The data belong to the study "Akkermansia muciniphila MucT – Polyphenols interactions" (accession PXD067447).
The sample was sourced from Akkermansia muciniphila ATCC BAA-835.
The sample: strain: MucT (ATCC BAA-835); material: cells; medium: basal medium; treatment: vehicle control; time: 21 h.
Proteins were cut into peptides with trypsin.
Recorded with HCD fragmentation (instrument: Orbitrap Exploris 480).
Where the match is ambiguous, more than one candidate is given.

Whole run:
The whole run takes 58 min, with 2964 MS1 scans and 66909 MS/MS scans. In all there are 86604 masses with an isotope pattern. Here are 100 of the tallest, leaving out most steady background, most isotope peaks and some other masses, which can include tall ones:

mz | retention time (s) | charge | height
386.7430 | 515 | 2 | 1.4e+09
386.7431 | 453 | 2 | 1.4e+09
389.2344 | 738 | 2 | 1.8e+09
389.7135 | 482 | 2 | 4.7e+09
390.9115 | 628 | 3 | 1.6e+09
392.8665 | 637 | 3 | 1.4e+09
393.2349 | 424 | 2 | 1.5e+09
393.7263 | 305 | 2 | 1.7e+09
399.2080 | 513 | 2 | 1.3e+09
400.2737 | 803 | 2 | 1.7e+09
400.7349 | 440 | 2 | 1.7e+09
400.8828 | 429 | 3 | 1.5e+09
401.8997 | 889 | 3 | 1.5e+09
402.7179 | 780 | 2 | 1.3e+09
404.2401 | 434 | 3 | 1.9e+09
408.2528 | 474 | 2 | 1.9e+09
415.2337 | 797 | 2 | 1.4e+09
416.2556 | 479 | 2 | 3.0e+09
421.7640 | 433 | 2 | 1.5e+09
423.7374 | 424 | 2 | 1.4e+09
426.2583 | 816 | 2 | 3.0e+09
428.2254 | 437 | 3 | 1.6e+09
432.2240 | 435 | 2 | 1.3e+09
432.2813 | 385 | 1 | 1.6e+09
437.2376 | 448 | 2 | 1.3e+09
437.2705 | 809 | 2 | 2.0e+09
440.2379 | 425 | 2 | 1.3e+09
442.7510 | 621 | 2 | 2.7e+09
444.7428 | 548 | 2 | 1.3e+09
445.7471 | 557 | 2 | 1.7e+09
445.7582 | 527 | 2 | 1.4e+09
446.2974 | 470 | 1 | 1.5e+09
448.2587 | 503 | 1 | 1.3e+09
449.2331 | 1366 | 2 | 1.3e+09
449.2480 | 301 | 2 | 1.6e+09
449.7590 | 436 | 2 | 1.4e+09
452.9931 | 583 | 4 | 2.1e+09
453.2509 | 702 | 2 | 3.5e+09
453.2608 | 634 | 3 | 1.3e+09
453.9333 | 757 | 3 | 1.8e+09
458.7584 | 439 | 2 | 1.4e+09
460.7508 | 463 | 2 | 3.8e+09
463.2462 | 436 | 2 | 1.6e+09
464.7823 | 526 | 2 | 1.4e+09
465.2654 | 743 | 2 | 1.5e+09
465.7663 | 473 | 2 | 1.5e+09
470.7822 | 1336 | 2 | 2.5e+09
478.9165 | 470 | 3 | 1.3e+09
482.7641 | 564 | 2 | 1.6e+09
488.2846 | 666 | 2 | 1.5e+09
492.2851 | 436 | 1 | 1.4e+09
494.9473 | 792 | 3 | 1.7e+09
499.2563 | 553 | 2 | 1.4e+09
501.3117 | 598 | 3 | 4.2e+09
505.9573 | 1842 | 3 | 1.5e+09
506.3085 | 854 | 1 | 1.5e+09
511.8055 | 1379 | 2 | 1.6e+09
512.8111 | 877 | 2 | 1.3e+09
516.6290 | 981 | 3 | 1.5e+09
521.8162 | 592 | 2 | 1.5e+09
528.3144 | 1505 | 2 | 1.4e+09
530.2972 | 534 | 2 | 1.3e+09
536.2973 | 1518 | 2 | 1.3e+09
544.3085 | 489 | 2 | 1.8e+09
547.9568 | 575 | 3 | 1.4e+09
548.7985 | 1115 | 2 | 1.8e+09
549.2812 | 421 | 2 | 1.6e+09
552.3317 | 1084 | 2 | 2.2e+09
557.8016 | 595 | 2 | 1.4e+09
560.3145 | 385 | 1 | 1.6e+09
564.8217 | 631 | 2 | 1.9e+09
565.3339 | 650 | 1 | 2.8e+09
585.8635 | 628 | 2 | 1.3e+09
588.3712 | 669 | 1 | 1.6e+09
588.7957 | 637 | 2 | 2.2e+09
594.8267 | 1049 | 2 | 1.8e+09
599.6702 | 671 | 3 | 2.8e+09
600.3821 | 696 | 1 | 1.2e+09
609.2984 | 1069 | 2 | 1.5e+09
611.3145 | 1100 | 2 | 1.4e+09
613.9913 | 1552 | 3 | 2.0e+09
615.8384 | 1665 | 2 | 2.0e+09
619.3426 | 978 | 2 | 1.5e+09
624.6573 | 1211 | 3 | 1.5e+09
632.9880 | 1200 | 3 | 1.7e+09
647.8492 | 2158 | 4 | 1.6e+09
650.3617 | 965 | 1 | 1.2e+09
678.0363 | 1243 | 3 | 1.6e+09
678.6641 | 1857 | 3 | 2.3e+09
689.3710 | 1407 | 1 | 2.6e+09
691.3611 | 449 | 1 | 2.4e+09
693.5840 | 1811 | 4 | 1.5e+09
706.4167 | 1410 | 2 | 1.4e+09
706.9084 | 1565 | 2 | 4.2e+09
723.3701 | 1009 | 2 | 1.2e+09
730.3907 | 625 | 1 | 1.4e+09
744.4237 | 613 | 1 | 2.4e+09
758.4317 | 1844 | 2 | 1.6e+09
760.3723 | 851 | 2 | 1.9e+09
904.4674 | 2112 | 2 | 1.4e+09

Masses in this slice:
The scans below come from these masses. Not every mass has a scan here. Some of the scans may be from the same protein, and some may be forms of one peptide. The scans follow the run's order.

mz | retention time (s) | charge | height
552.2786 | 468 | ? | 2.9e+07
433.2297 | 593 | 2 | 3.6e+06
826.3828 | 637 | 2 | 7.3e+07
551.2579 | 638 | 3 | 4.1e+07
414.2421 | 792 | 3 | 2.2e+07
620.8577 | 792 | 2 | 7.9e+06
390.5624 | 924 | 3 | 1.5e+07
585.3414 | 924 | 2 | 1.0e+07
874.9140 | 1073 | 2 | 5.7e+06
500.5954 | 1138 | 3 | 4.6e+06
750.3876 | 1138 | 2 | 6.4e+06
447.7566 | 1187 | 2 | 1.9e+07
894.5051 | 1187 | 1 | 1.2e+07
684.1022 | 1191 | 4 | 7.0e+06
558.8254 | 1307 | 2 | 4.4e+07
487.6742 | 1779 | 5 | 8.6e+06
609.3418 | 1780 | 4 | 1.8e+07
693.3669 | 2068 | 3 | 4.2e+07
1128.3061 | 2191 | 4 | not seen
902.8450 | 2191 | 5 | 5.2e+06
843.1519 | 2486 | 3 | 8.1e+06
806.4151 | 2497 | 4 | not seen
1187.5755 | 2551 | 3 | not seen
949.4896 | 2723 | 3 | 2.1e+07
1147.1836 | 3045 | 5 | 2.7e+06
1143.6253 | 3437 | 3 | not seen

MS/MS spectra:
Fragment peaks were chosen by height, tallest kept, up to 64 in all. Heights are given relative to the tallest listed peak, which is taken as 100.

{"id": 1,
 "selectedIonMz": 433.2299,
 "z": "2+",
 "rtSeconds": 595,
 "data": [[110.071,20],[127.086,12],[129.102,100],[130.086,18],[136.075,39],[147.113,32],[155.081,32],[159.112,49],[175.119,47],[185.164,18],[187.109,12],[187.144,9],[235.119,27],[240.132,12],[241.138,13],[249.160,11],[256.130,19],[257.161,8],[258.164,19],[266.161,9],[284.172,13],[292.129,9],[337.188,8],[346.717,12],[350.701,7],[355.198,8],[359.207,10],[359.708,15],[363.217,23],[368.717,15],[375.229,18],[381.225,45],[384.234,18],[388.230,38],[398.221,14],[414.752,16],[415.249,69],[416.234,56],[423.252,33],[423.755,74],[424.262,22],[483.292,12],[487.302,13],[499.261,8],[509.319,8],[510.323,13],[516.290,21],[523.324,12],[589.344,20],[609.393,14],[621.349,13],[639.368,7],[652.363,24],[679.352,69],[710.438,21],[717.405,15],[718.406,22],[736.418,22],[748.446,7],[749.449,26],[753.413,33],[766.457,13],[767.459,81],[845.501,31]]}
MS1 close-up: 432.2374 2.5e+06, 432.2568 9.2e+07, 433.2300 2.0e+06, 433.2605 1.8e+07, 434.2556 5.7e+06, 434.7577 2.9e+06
ID: SVYQAAAR (95%)
Protein: RNA methyltransferase, TrmA family (Amuc_0850, B2UQE8)
Peaks accounted for: 175.119 -> y1, 388.230 -> y4, 516.290 -> y5, 679.352 -> y6, 187.109 -> b2, 499.261 -> y5-NH3, 159.112 -> a2, 136.075 -> immonium Y

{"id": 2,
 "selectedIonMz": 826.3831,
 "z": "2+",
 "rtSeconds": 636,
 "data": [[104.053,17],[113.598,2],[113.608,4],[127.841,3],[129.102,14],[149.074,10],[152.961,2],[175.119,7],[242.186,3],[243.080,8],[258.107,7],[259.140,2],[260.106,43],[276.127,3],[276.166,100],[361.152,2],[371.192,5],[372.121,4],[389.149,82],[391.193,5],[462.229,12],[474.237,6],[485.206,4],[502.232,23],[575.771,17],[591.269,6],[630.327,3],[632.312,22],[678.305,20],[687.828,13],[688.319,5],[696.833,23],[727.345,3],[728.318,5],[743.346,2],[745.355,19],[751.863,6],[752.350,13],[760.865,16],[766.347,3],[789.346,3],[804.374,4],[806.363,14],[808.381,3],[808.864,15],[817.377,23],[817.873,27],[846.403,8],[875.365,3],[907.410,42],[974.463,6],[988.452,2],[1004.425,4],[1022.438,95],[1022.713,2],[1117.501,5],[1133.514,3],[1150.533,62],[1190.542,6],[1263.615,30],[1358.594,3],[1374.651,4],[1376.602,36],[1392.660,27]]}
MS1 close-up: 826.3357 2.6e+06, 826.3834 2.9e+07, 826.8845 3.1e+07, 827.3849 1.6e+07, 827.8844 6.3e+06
ID: MQELKDTQSEADTR (99%)
Protein: GTP cyclohydrolase FolE2 (folE2, B2ULP4)
Peaks accounted for: 175.119 -> y1, 276.166 -> y2, 391.193 -> y3, 462.229 -> y4, 591.269 -> y5, 678.305 -> y6, 806.363 -> y7, 907.410 -> y8, 1022.438 -> y9, 1150.533 -> y10, 575.771 -> y10^2+, 1263.615 -> y11, 632.312 -> y11^2+, 1392.660 -> y12, 696.833 -> y12^2+, 760.865 -> y13^2+, 260.106 -> b2, 389.149 -> b3, 502.232 -> b4, 630.327 -> b5, 745.355 -> b6, 846.403 -> b7, 974.463 -> b8, 1190.542 -> b10, 1376.602 -> b12, 259.140 -> y2-NH3, 1004.425 -> y9-H2O, 1133.514 -> y10-NH3, 1374.651 -> y12-H2O, 687.828 -> y12-H2O^2+, 688.319 -> y12-NH3^2+, 751.863 -> y13-H2O^2+, 752.350 -> y13-NH3^2+, 243.080 -> b2-NH3, 372.121 -> b3-NH3, 485.206 -> b4-NH3, 727.345 -> b6-H2O, 1358.594 -> b12-H2O, 361.152 -> a3, 474.237 -> a4, 817.377 -> p-H2O^2+, 817.873 -> p-NH3^2+, 242.186 -> internal-LK, 258.107 -> internal-QE, 371.192 -> internal-QEL, 104.053 -> immonium M

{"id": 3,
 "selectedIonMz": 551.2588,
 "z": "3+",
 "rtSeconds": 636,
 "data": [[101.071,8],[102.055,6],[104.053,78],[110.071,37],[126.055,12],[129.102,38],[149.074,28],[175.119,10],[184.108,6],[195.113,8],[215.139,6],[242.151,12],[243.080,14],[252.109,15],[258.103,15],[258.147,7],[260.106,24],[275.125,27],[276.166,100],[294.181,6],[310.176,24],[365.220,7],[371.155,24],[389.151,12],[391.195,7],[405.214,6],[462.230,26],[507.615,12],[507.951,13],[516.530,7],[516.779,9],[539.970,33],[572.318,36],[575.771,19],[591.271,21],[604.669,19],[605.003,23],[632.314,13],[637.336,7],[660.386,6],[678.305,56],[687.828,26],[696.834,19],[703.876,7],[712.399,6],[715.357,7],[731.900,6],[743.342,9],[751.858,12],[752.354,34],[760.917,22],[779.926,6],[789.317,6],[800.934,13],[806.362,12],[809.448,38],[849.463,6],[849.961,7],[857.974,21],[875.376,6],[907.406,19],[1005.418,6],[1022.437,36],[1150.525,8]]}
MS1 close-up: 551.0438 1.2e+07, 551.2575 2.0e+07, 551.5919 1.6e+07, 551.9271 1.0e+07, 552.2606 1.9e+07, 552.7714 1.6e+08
The same neutral mass as scan 2, at another charge and at about the same time. The peaks in common include scan 2's y6, y7, y8, y9, y10, y10^2+, y11^2+ and y12^2+.
ID: MQELKDTQSEADTR (99%)
Protein: GTP cyclohydrolase FolE2 (folE2, B2ULP4)
Peaks accounted for: 175.119 -> y1, 276.166 -> y2, 391.195 -> y3, 462.230 -> y4, 591.271 -> y5, 678.305 -> y6, 806.362 -> y7, 907.406 -> y8, 1022.437 -> y9, 1150.525 -> y10, 575.771 -> y10^2+, 632.314 -> y11^2+, 696.834 -> y12^2+, 260.106 -> b2, 389.151 -> b3, 1005.418 -> y9-NH3, 687.828 -> y12-H2O^2+, 751.858 -> y13-H2O^2+, 752.354 -> y13-NH3^2+, 243.080 -> b2-NH3, 101.071 -> immonium Q, 102.055 -> immonium E, 104.053 -> immonium M

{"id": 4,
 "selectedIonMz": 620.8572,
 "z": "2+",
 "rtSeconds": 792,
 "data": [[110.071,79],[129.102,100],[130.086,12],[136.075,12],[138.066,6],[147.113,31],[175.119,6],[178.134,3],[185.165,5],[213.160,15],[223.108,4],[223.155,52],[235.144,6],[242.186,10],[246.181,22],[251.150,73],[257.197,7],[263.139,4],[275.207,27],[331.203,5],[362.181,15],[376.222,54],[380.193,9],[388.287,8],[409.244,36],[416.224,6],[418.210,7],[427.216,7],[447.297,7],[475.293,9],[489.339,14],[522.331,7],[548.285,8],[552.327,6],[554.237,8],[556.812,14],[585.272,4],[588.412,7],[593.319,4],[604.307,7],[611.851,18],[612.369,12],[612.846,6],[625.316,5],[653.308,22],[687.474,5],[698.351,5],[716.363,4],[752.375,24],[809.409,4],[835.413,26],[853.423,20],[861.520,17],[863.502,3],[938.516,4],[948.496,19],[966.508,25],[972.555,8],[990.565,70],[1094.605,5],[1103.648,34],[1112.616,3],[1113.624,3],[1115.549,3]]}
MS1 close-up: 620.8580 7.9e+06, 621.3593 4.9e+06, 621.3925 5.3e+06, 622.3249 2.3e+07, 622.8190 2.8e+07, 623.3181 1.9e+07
ID: HLEC[+71.0371]VVTLKK (90%)
Protein: RNA methyltransferase, TrmA family (Amuc_0850, B2UQE8)
Peaks accounted for: 147.113 -> y1, 275.207 -> y2, 388.287 -> y3, 489.339 -> y4, 588.412 -> y5, 687.474 -> y6, 861.520 -> y7, 990.565 -> y8, 1103.648 -> y9, 552.327 -> y9^2+, 251.150 -> b2, 380.193 -> b3, 554.237 -> b4, 653.308 -> b5, 752.375 -> b6, 853.423 -> b7, 427.216 -> b7^2+, 966.508 -> b8, 1094.605 -> b9, 129.102 -> y1-H2O, 130.086 -> y1-NH3, 257.197 -> y2-H2O, 972.555 -> y8-H2O, 362.181 -> b3-H2O, 835.413 -> b7-H2O, 418.210 -> b7-H2O^2+, 948.496 -> b8-H2O, 223.155 -> a2, 625.316 -> a5, 938.516 -> a8, 611.851 -> p-H2O^2+, 242.186 -> internal-LK, 110.071 -> immonium H

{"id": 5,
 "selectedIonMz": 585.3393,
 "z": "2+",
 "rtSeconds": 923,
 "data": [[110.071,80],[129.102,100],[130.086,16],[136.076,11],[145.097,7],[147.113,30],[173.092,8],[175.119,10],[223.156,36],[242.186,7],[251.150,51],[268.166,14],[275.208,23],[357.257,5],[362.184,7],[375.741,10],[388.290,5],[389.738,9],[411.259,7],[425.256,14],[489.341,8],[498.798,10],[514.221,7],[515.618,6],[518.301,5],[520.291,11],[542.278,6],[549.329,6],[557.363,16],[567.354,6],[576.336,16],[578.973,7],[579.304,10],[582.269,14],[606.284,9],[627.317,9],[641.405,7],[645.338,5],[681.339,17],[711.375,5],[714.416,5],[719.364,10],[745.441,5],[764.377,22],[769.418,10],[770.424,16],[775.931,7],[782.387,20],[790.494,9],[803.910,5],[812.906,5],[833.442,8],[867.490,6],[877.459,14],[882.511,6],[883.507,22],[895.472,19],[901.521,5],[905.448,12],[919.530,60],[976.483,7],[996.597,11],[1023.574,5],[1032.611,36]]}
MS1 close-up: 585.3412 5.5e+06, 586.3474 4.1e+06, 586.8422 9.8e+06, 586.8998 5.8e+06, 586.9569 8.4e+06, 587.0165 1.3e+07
Relative to scan 4, this peptide measures about 71.04 Da lighter. The peaks in common include scan 4's b2, y1, y2, y3 and y4. Moved by the same mass: scan 4's b5 to 582.269, b6 to 681.339, b7 to 782.387, b8 to 895.472, b9 to 1023.574.
ID: HLECVVTLKK (99%)
Protein: RNA methyltransferase, TrmA family (Amuc_0850, B2UQE8)
Peaks accounted for: 147.113 -> y1, 275.208 -> y2, 388.290 -> y3, 489.341 -> y4, 919.530 -> y8, 1032.611 -> y9, 251.150 -> b2, 582.269 -> b5, 681.339 -> b6, 782.387 -> b7, 895.472 -> b8, 1023.574 -> b9, 129.102 -> y1-H2O, 130.086 -> y1-NH3, 901.521 -> y8-H2O, 362.184 -> b3-H2O, 764.377 -> b7-H2O, 877.459 -> b8-H2O, 223.156 -> a2, 576.336 -> p-H2O^2+, 242.186 -> internal-LK, 110.071 -> immonium H
Likely co-fragmented peptide: RKTAIAHAWLTEGSGR [z=3] - 175.119 -> y1, 606.284 -> y6, 641.405 -> b6, 719.364 -> y7, 905.448 -> y8, 976.483 -> y9

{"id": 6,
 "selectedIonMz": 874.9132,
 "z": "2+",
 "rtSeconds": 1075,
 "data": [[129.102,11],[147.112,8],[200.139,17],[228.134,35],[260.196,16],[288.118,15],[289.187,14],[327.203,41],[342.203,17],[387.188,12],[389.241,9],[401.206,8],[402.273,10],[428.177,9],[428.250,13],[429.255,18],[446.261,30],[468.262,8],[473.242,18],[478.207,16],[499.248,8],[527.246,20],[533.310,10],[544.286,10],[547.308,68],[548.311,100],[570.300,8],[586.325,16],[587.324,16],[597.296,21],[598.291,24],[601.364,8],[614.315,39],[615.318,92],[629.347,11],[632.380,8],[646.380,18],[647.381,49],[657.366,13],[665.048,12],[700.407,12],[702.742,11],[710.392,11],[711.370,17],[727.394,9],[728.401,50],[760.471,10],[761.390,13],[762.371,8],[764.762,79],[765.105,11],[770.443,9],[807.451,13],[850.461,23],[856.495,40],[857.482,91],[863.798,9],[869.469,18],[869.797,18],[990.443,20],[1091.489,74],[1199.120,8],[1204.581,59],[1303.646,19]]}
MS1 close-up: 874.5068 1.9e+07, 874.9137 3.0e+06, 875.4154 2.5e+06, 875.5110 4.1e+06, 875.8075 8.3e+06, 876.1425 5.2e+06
ID: ASEGTVITNNNAVACER (90%)
Protein: RNA methyltransferase, TrmA family (Amuc_0850, B2UQE8)
Peaks accounted for: 478.207 -> y4, 990.443 -> y9, 1091.489 -> y10, 1204.581 -> y11, 1303.646 -> y12, 288.118 -> b3, 428.177 -> b5-H2O, 527.246 -> b6-H2O

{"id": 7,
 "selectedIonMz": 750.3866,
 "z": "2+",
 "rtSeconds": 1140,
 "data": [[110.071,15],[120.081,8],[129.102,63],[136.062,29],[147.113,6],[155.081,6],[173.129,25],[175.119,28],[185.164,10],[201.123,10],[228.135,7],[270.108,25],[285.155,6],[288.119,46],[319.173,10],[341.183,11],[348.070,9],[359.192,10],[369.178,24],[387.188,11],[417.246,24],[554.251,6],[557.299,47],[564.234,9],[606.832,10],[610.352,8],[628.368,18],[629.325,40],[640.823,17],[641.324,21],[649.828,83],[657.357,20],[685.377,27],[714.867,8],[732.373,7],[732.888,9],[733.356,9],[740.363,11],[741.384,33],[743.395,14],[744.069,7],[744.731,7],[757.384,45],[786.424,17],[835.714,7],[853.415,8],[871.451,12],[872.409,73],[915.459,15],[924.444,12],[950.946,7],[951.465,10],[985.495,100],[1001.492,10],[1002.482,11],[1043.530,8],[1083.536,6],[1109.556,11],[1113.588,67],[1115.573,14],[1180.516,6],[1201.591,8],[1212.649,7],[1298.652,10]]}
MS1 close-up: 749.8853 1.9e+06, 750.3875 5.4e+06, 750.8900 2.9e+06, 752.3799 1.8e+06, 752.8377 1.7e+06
ID: ADTVKLDQPDLER (99%)
Protein: Nitroreductase (Amuc_0248, B2UME2)
Peaks accounted for: 175.119 -> y1, 417.246 -> y3, 629.325 -> y5, 757.384 -> y6, 872.409 -> y7, 985.495 -> y8, 1113.588 -> y9, 557.299 -> y9^2+, 1212.649 -> y10, 606.832 -> y10^2+, 657.357 -> y11^2+, 714.867 -> y12^2+, 288.119 -> b3, 387.188 -> b4, 628.368 -> b6, 743.395 -> b7, 871.451 -> b8, 1083.536 -> b10, 740.363 -> y6-NH3, 270.108 -> b3-H2O, 369.178 -> b4-H2O, 610.352 -> b6-H2O, 359.192 -> a4, 741.384 -> p-H2O^2+, 173.129 -> internal-TV-CO, 201.123 -> internal-TV

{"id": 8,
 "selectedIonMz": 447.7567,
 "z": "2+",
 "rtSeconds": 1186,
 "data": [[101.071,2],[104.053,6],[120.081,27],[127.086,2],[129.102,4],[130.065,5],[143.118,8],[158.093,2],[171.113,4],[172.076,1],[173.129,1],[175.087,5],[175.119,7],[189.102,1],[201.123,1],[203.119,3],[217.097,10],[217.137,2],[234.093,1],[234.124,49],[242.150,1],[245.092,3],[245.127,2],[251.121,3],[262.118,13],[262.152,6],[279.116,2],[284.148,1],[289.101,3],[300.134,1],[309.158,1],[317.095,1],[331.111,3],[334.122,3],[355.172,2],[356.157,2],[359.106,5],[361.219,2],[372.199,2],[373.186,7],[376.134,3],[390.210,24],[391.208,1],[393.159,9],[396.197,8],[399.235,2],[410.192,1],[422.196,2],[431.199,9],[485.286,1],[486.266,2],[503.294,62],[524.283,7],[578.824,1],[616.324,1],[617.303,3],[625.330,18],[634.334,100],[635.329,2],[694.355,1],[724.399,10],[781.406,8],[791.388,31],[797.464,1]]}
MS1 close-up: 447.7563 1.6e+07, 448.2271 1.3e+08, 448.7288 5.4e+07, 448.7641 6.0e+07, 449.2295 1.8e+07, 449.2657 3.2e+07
ID: GLVTYSVR (85%)
Protein: GTP cyclohydrolase FolE2 (folE2, B2ULP4)
Peaks accounted for: 175.119 -> y1, 361.219 -> y3, 524.283 -> y4, 625.330 -> y5, 724.399 -> y6, 171.113 -> b2, 158.093 -> y1-NH3, 143.118 -> a2
Likely co-fragmented peptide: NFMIQSR [z=2] - 262.118 -> b2, 262.152 -> y2, 390.210 -> y3, 393.159 -> b3, 503.294 -> y4, 634.334 -> y5, 781.406 -> y6

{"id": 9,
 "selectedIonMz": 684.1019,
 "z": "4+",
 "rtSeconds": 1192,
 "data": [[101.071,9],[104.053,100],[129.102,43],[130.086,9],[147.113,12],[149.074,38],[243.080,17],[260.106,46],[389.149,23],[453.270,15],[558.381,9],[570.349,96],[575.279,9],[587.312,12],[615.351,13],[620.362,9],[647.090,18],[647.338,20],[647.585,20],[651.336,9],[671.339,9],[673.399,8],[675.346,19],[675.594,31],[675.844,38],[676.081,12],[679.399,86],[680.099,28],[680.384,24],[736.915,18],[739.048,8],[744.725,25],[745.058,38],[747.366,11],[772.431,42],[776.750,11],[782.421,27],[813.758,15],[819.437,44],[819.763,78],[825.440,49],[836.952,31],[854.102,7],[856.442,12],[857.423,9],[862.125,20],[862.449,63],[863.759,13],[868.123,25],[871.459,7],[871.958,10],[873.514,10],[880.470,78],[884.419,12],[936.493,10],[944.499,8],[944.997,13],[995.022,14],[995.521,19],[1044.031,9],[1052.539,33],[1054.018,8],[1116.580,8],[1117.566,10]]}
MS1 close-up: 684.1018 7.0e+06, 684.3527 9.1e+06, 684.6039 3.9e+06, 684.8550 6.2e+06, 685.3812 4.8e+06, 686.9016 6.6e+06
Compared with scan 3, this peptide measures about 1081.62 Da heavier. The peaks in common include that scan's b2 and b3. Moved by the same mass, divided by the ion's charge: scan 3's y10^2+ to 1116.580 (y20^2+ here).
ID: MQELKDTQSEADTRNISIDRVGVK (99%)
Protein: GTP cyclohydrolase FolE2 (folE2, B2ULP4)
Peaks accounted for: 147.113 -> y1, 673.399 -> y6, 873.514 -> y8, 679.399 -> y12^2+, 453.270 -> y12^3+, 736.915 -> y13^2+, 772.431 -> y14^2+, 836.952 -> y15^2+, 880.470 -> y16^2+, 587.312 -> y16^3+, 944.499 -> y17^2+, 995.022 -> y18^2+, 1052.539 -> y19^2+, 1116.580 -> y20^2+, 744.725 -> y20^3+, 782.421 -> y21^3+, 825.440 -> y22^3+, 868.123 -> y23^3+, 260.106 -> b2, 389.149 -> b3, 129.102 -> y1-H2O, 130.086 -> y1-NH3, 620.362 -> y11-NH3^2+, 871.459 -> y16-H2O^2+, 871.958 -> y16-NH3^2+, 1044.031 -> y19-NH3^2+, 243.080 -> b2-NH3, 101.071 -> immonium Q, 104.053 -> immonium M, 745.058 -> y20^3+ isotope, 944.997 -> y17^2+ isotope, 995.521 -> y18^2+ isotope

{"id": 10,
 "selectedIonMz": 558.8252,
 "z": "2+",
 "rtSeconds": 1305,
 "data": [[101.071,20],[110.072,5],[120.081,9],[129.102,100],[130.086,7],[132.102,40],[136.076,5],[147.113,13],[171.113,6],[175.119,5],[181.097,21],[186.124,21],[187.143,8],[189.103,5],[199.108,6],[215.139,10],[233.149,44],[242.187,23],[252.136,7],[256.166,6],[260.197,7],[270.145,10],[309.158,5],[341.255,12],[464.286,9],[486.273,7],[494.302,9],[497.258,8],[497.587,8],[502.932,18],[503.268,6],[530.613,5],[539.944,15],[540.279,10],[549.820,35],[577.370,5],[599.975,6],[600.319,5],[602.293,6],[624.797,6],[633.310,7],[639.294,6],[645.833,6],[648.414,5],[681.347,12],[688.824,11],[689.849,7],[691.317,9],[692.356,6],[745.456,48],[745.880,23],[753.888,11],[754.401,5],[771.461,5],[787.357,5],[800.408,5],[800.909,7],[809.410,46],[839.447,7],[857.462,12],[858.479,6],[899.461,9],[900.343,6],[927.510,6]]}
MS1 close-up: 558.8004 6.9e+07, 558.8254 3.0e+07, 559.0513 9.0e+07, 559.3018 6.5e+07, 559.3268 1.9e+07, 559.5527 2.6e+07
ID: EGGKPAIGFLK (99%)
Protein: RNA methyltransferase, TrmA family (Amuc_0850, B2UQE8)
Peaks accounted for: 147.113 -> y1, 260.197 -> y2, 464.286 -> y4, 577.370 -> y5, 648.414 -> y6, 745.456 -> y7, 494.302 -> y10^2+, 540.279 -> b6, 857.462 -> b9, 129.102 -> y1-H2O, 130.086 -> y1-NH3, 242.187 -> y2-H2O, 839.447 -> b9-H2O, 549.820 -> p-H2O^2+, 486.273 -> internal-PAIGF, 120.081 -> immonium F

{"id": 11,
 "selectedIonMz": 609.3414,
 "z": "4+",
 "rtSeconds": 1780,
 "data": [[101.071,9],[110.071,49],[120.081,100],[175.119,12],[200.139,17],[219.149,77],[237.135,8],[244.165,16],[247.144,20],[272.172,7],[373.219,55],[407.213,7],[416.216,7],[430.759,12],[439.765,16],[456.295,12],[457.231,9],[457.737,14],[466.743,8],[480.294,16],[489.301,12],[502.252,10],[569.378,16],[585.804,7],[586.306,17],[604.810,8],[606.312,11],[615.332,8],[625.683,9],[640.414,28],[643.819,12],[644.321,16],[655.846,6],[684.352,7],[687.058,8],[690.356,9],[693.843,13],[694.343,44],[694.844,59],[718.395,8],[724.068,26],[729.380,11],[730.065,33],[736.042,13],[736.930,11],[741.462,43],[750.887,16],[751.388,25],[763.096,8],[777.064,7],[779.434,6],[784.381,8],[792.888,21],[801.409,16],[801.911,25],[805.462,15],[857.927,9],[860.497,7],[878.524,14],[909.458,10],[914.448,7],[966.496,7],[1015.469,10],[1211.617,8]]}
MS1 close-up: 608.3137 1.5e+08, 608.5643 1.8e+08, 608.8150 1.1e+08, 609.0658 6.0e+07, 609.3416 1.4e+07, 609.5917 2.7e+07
ID: FVEALHQHGPLLDVHTALAIPR (99%)
Protein: GTP cyclohydrolase FolE2 (folE2, B2ULP4)
Peaks accounted for: 175.119 -> y1, 272.172 -> y2, 456.295 -> y4, 569.378 -> y5, 640.414 -> y6, 741.462 -> y7, 878.524 -> y8, 439.765 -> y8^2+, 489.301 -> y9^2+, 736.930 -> y14^2+, 805.462 -> y15^2+, 625.683 -> y17^3+, 687.058 -> y19^3+, 730.065 -> y20^3+, 763.096 -> y21^3+, 247.144 -> b2, 729.380 -> b13^2+, 430.759 -> y8-H2O^2+, 480.294 -> y9-H2O^2+, 219.149 -> a2, 237.135 -> internal-VH, 101.071 -> immonium Q, 110.071 -> immonium H, 120.081 -> immonium F

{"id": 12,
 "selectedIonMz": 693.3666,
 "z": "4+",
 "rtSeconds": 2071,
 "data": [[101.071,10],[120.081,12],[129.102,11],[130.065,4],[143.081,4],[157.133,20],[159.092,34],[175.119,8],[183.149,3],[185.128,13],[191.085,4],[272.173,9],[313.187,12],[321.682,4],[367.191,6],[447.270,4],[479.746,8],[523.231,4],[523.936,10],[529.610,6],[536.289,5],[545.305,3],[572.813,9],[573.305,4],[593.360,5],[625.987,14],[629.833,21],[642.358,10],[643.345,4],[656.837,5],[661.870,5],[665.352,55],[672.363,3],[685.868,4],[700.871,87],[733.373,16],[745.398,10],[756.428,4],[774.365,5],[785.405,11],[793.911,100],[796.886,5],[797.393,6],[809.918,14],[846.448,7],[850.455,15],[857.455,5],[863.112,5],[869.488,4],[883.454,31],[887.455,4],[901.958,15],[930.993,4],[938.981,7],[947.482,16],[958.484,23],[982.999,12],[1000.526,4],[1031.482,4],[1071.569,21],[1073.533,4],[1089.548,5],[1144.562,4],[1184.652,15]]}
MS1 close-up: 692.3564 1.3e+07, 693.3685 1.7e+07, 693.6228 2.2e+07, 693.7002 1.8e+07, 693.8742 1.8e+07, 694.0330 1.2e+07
ID: ALSQKDLSDLLWAANGINRQESGKR (90%)
Protein: Nitroreductase (Amuc_0248, B2UME2)
Peaks accounted for: 175.119 -> y1, 447.270 -> y4, 572.813 -> y10^2+, 629.833 -> y11^2+, 665.352 -> y12^2+, 700.871 -> y13^2+, 793.911 -> y14^2+, 529.610 -> y14^3+, 850.455 -> y15^2+, 185.128 -> b2, 643.345 -> b6, 756.428 -> b7, 958.484 -> b9, 479.746 -> b9^2+, 1071.569 -> b10, 536.289 -> b10^2+, 1184.652 -> b11, 685.868 -> b12^2+, 656.837 -> y12-NH3^2+, 785.405 -> y14-NH3^2+, 947.482 -> b18-NH3^2+, 157.133 -> a2, 143.081 -> internal-AA, 101.071 -> immonium Q, 159.092 -> immonium W

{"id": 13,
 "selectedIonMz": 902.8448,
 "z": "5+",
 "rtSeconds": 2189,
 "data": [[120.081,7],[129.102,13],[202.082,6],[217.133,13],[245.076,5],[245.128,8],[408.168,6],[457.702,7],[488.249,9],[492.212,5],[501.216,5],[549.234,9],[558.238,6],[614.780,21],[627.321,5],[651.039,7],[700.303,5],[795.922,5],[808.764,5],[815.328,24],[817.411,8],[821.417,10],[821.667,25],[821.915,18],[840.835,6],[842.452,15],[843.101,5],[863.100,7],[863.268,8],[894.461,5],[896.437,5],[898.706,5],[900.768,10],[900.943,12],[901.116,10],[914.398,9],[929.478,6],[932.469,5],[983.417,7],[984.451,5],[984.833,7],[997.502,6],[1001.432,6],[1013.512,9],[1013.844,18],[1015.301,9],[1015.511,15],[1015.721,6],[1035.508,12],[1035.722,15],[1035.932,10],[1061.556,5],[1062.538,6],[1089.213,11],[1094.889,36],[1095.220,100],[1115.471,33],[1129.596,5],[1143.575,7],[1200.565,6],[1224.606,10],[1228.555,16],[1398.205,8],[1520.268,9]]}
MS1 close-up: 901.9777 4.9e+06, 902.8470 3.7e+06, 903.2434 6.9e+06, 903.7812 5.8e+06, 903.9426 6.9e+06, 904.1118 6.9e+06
ID: RQDNGEDVSNIPFSGVFSIYYESSKTPSYITVSSKHQTNK (90%)
Protein: Uncharacterized protein (Amuc_0826, B2UQC4)
Peaks accounted for: 627.321 -> y5, 842.452 -> y7, 929.478 -> y8, 1129.596 -> y10, 1061.556 -> y19^2+, 1224.606 -> y21^2+, 1398.205 -> y24^2+, 932.469 -> y24^3+, 1013.512 -> y27^3+, 1062.538 -> y28^3+, 1094.889 -> y29^3+, 700.303 -> b6, 815.328 -> b7, 408.168 -> b7^2+, 914.398 -> b8, 457.702 -> b8^2+, 1001.432 -> b9, 501.216 -> b9^2+, 1115.471 -> b10, 558.238 -> b10^2+, 1228.555 -> b11, 614.780 -> b11^2+, 129.102 -> y1-H2O, 983.417 -> b9-H2O, 492.212 -> b9-H2O^2+, 549.234 -> b10-H2O^2+, 1200.565 -> a11, 488.249 -> internal-PFSGV, 120.081 -> immonium F, 1013.844 -> y27^3+ isotope, 1095.220 -> y29^3+ isotope

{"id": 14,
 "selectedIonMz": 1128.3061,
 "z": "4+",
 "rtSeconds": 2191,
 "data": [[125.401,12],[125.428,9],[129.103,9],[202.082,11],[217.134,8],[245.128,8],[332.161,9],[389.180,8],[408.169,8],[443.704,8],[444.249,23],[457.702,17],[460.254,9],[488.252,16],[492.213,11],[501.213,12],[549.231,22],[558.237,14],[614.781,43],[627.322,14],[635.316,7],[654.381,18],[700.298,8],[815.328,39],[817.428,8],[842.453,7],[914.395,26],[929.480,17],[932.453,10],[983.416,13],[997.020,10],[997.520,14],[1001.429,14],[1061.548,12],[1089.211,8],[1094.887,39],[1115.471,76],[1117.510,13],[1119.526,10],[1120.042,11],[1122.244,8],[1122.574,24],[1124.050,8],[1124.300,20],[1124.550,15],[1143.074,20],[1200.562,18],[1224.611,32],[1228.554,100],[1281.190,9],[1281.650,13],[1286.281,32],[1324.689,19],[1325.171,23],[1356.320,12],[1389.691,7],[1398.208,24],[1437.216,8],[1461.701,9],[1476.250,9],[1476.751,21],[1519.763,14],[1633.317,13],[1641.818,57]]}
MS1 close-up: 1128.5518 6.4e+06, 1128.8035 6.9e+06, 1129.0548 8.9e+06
The same neutral mass as scan 13, in a different charge state and at about the same time. The peaks in common include that scan's b11^2+, y5, y7, y8, y19^2+, y21^2+, y24^2+ and y29^3+.
ID: RQDNGEDVSNIPFSGVFSIYYESSKTPSYITVSSKHQTNK (90%)
Protein: Uncharacterized protein (Amuc_0826, B2UQC4)
Peaks accounted for: 627.322 -> y5, 842.453 -> y7, 929.480 -> y8, 997.020 -> y18^2+, 1061.548 -> y19^2+, 1143.074 -> y20^2+, 1224.611 -> y21^2+, 1398.208 -> y24^2+, 1476.250 -> y26^2+, 1519.763 -> y27^2+, 1641.818 -> y29^2+, 1094.887 -> y29^3+, 700.298 -> b6, 815.328 -> b7, 408.169 -> b7^2+, 914.395 -> b8, 457.702 -> b8^2+, 1001.429 -> b9, 501.213 -> b9^2+, 1115.471 -> b10, 558.237 -> b10^2+, 1228.554 -> b11, 614.781 -> b11^2+, 129.103 -> y1-H2O, 1389.691 -> y24-NH3^2+, 1633.317 -> y29-NH3^2+, 983.416 -> b9-H2O, 492.213 -> b9-H2O^2+, 549.231 -> b10-H2O^2+, 1200.562 -> a11, 1124.050 -> p-NH3^4+, 202.082 -> internal-SN, 217.134 -> internal-PF-CO, 245.128 -> internal-PF, 332.161 -> internal-PFS, 389.180 -> internal-PFSG, 488.252 -> internal-PFSGV, 635.316 -> internal-PFSGVF, 997.520 -> y18^2+ isotope, 1124.300 -> p-NH3^4+ isotope, 1124.550 -> p-NH3^4+ 2nd isotope, 1476.751 -> y26^2+ isotope

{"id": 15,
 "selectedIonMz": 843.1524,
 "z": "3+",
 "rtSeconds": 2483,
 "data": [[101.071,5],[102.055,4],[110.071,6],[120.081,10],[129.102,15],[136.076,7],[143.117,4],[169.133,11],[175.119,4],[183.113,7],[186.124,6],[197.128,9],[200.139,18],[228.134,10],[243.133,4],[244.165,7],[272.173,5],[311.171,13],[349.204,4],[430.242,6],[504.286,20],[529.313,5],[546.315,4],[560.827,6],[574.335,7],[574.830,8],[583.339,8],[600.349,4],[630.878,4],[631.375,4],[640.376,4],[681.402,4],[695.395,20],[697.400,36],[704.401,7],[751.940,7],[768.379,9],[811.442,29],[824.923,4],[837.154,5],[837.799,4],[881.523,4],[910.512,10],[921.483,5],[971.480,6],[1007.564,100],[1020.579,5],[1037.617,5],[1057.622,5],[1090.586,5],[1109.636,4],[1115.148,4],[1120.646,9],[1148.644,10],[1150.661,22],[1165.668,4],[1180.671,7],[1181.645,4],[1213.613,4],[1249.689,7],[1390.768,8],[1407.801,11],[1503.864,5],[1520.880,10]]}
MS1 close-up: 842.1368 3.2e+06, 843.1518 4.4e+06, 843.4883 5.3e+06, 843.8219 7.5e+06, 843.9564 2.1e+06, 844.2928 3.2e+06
ID: QVADLLRLQAGLELPVNPAVASPR (99%)
Protein: RNA methyltransferase, TrmA family (Amuc_0850, B2UQE8)
Peaks accounted for: 175.119 -> y1, 272.173 -> y2, 430.242 -> y4, 529.313 -> y5, 600.349 -> y6, 697.400 -> y7, 349.204 -> y7^2+, 811.442 -> y8, 910.512 -> y9, 1007.564 -> y10, 504.286 -> y10^2+, 1120.646 -> y11, 560.827 -> y11^2+, 1249.689 -> y12, 1057.622 -> y20^2+, 1115.148 -> y21^2+, 1150.661 -> y22^2+, 228.134 -> b2, 1037.617 -> b9, 1165.668 -> b11, 583.339 -> b11^2+, 1407.801 -> b13, 704.401 -> b13^2+, 1520.880 -> b14, 1020.579 -> b9-NH3, 546.315 -> b10-NH3^2+, 1148.644 -> b11-NH3, 574.335 -> b11-H2O^2+, 574.830 -> b11-NH3^2+, 630.878 -> b12-H2O^2+, 631.375 -> b12-NH3^2+, 1390.768 -> b13-NH3, 695.395 -> b13-H2O^2+, 1503.864 -> b14-NH3, 751.940 -> b14-H2O^2+, 101.071 -> a1, 200.139 -> a2, 837.154 -> p-H2O^3+, 169.133 -> internal-PV-CO, 197.128 -> internal-PV, 243.133 -> internal-LE, 311.171 -> internal-PVN, 102.055 -> immonium E

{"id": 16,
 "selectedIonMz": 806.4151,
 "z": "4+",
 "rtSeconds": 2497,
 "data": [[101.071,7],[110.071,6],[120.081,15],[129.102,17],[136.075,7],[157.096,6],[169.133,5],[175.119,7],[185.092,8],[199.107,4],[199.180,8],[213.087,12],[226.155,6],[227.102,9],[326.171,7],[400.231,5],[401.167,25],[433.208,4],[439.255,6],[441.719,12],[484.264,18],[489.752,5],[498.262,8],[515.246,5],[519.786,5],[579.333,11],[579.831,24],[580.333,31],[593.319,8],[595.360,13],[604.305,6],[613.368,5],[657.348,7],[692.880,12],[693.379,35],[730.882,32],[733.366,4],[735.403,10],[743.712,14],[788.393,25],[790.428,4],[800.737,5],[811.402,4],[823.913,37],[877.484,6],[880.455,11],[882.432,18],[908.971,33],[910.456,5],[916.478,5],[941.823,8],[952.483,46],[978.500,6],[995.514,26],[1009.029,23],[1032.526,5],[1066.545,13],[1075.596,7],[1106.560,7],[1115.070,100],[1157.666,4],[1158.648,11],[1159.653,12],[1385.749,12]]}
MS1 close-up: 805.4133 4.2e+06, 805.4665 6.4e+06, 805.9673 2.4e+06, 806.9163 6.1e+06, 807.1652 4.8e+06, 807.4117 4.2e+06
ID: no peptide assigned

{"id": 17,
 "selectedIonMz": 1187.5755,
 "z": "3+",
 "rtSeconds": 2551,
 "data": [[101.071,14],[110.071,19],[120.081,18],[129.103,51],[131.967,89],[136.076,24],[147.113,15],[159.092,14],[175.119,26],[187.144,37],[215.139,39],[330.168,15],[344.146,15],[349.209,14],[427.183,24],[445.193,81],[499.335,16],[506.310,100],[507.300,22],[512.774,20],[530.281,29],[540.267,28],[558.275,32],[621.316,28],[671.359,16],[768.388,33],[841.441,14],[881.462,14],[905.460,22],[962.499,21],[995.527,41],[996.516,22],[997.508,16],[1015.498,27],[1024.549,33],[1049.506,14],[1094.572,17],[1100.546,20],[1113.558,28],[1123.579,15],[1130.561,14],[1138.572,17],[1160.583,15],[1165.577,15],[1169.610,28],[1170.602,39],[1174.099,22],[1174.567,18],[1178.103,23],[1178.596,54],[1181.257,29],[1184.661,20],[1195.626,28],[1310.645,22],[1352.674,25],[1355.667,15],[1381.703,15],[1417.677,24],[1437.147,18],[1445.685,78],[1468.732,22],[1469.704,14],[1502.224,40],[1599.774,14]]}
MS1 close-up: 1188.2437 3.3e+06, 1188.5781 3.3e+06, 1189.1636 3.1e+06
ID: TLDDILGEDNQFGLKSGSAMSADTVNIFNSATTK (99%)
Protein: Uncharacterized protein (Amuc_0826, B2UQC4)
Peaks accounted for: 147.113 -> y1, 349.209 -> y3, 621.316 -> y6, 768.388 -> y7, 881.462 -> y8, 995.527 -> y9, 1094.572 -> y10, 1195.626 -> y11, 1310.645 -> y12, 1381.703 -> y13, 1468.732 -> y14, 1599.774 -> y15, 1015.498 -> y20^2+, 1100.546 -> y22^2+, 1174.099 -> y23^2+, 1352.674 -> y26^2+, 1445.685 -> y28^2+, 1502.224 -> y29^2+, 215.139 -> b2, 330.168 -> b3, 445.193 -> b4, 558.275 -> b5, 671.359 -> b6, 129.103 -> y1-H2O, 1178.596 -> y11-NH3, 1165.577 -> y23-NH3^2+, 1437.147 -> y28-NH3^2+, 427.183 -> b4-H2O, 540.267 -> b5-H2O, 187.144 -> a2, 530.281 -> a5, 344.146 -> internal-LDD, 101.071 -> immonium Q, 120.081 -> immonium F

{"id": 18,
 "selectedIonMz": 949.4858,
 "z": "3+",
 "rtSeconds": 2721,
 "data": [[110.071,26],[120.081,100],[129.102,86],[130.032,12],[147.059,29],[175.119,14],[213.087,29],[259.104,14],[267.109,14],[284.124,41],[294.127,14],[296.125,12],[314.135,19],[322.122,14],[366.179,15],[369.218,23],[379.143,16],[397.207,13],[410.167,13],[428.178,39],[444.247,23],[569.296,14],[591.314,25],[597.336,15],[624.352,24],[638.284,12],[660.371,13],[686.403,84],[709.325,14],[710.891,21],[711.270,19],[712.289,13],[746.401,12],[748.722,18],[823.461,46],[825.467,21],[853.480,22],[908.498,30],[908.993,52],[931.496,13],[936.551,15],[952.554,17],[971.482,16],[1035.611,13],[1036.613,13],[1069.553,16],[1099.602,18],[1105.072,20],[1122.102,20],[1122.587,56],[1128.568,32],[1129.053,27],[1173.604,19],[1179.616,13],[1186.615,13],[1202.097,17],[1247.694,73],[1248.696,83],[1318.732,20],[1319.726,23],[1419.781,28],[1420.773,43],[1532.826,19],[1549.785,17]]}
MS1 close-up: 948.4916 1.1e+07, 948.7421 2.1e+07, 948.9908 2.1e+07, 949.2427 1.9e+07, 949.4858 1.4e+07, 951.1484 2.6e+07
ID: SNGIEHAEFLAADAGAIFARVDFPAEK (90%)
Protein: RNA methyltransferase, TrmA family (Amuc_0850, B2UQE8)
Peaks accounted for: 444.247 -> y4, 591.314 -> y5, 1179.616 -> y10, 1420.773 -> y13, 710.891 -> y13^2+, 746.401 -> y14^2+, 931.496 -> y18^2+, 1069.553 -> y20^2+, 1105.072 -> y21^2+, 1173.604 -> y22^2+, 259.104 -> b3, 638.284 -> b6, 709.325 -> b7, 1128.568 -> b22^2+, 1202.097 -> b23^2+, 129.102 -> y1-H2O, 110.071 -> immonium H, 120.081 -> immonium F

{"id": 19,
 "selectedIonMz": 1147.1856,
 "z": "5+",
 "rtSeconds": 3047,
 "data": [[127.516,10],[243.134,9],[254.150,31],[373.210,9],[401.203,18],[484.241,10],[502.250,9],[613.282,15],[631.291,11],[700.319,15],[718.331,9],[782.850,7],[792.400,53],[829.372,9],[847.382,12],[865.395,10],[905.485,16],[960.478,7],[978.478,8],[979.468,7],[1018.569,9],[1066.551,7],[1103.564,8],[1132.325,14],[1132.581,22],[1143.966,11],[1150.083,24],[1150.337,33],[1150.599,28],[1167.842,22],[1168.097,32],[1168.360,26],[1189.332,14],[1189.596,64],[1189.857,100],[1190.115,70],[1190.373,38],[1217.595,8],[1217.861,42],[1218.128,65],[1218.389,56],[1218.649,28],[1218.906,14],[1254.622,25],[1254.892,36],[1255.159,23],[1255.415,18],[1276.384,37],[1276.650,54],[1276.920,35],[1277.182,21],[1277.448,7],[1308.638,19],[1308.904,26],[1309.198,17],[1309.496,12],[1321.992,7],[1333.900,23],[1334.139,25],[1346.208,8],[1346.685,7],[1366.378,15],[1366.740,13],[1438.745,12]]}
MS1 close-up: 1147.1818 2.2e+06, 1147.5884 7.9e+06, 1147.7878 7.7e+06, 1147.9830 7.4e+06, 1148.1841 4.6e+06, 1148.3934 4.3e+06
ID: no confident match

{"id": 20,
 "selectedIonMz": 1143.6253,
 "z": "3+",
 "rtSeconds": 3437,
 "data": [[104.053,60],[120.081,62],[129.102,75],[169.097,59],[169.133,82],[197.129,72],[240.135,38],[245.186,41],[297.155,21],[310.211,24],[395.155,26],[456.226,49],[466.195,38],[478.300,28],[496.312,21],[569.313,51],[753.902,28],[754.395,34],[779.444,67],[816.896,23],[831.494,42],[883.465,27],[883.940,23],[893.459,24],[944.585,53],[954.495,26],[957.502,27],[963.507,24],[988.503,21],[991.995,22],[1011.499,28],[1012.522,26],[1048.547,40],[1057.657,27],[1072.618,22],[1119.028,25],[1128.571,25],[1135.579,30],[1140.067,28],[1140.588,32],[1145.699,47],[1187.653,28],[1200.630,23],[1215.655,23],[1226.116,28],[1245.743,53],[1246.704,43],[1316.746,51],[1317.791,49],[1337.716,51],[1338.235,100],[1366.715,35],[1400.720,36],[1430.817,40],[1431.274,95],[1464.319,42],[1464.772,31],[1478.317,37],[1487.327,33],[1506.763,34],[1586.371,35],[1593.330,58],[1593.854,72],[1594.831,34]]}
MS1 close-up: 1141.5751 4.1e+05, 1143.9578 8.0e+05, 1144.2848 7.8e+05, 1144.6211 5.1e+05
ID: AGMPVISVPNRVTEQADFSLATSIIRSLTELL (90%)
Protein: HAD-superfamily hydrolase, subfamily IA, variant 3 (Amuc_1509, B2UL57)
Peaks accounted for: 245.186 -> y2, 831.494 -> y7, 944.585 -> y8, 1057.657 -> y9, 1245.743 -> y11, 1337.716 -> y24^2+, 1487.327 -> y27^2+, 456.226 -> b5, 569.313 -> b6, 883.465 -> b17^2+, 1478.317 -> y27-H2O^2+, 991.995 -> b19-NH3^2+, 1048.547 -> b20-NH3^2+, 310.211 -> internal-PVI, 496.312 -> internal-PVISV, 104.053 -> immonium M, 120.081 -> immonium F

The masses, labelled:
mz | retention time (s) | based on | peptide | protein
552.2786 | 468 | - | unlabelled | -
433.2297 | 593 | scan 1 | SVYQAAAR | RNA methyltransferase, TrmA family (B2UQE8)
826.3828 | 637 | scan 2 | MQELKDTQSEADTR | folE2
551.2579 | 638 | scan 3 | MQELKDTQSEADTR | folE2
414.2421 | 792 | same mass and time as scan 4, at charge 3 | HLEC[+71.0371]VVTLKK | RNA methyltransferase, TrmA family (B2UQE8)
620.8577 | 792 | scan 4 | HLEC[+71.0371]VVTLKK | RNA methyltransferase, TrmA family (B2UQE8)
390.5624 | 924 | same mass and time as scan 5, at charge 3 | HLECVVTLKK | RNA methyltransferase, TrmA family (B2UQE8)
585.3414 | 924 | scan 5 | HLECVVTLKK | RNA methyltransferase, TrmA family (B2UQE8)
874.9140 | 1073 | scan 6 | ASEGTVITNNNAVACER | RNA methyltransferase, TrmA family (B2UQE8)
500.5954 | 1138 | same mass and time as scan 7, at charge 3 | ADTVKLDQPDLER | Nitroreductase (B2UME2)
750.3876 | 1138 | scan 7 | ADTVKLDQPDLER | Nitroreductase (B2UME2)
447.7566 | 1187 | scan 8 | GLVTYSVR | folE2
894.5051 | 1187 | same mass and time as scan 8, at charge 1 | GLVTYSVR | folE2
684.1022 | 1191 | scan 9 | MQELKDTQSEADTRNISIDRVGVK | folE2
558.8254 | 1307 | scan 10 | EGGKPAIGFLK | RNA methyltransferase, TrmA family (B2UQE8)
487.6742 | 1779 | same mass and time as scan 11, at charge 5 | FVEALHQHGPLLDVHTALAIPR | folE2
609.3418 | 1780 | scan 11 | FVEALHQHGPLLDVHTALAIPR | folE2
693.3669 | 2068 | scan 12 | ALSQKDLSDLLWAANGINRQESGKR | Nitroreductase (B2UME2)
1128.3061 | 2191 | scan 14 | RQDNGEDVSNIPFSGVFSIYYESSKTPSYITVSSKHQTNK | Uncharacterized protein (B2UQC4)
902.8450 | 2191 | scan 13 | RQDNGEDVSNIPFSGVFSIYYESSKTPSYITVSSKHQTNK | Uncharacterized protein (B2UQC4)
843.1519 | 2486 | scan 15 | QVADLLRLQAGLELPVNPAVASPR | RNA methyltransferase, TrmA family (B2UQE8)
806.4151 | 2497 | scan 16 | unlabelled | -
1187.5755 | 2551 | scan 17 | TLDDILGEDNQFGLKSGSAMSADTVNIFNSATTK | Uncharacterized protein (B2UQC4)
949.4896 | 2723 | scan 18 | SNGIEHAEFLAADAGAIFARVDFPAEK | RNA methyltransferase, TrmA family (B2UQE8)
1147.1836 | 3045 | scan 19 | unlabelled | -
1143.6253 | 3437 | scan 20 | AGMPVISVPNRVTEQADFSLATSIIRSLTELL | HAD-superfamily hydrolase, subfamily IA, variant 3 (B2UL57)

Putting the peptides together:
- Scans 1, 4, 5, 6, 10, 15 and 18: 6 peptides of RNA methyltransferase, TrmA family (Amuc_0850, B2UQE8). These scans cover residues 110-133, 150-160, 190-197, 208-224, 304-330 and 396-405 of its 407 residues.
- Scans 2, 3, 8, 9 and 11: 4 peptides of GTP cyclohydrolase FolE2 (folE2, B2ULP4). These scans cover residues 1-24, 64-85 and 166-173 of its 264 residues.
- Scans 7 and 12: 2 peptides of Nitroreductase (Amuc_0248, B2UME2). These scans cover residues 22-34 and 55-79 of its 193 residues.
- Scans 13, 14 and 17: 2 peptides of Uncharacterized protein (Amuc_0826, B2UQC4). These scans cover residues 155-188 and 297-336 of its 336 residues.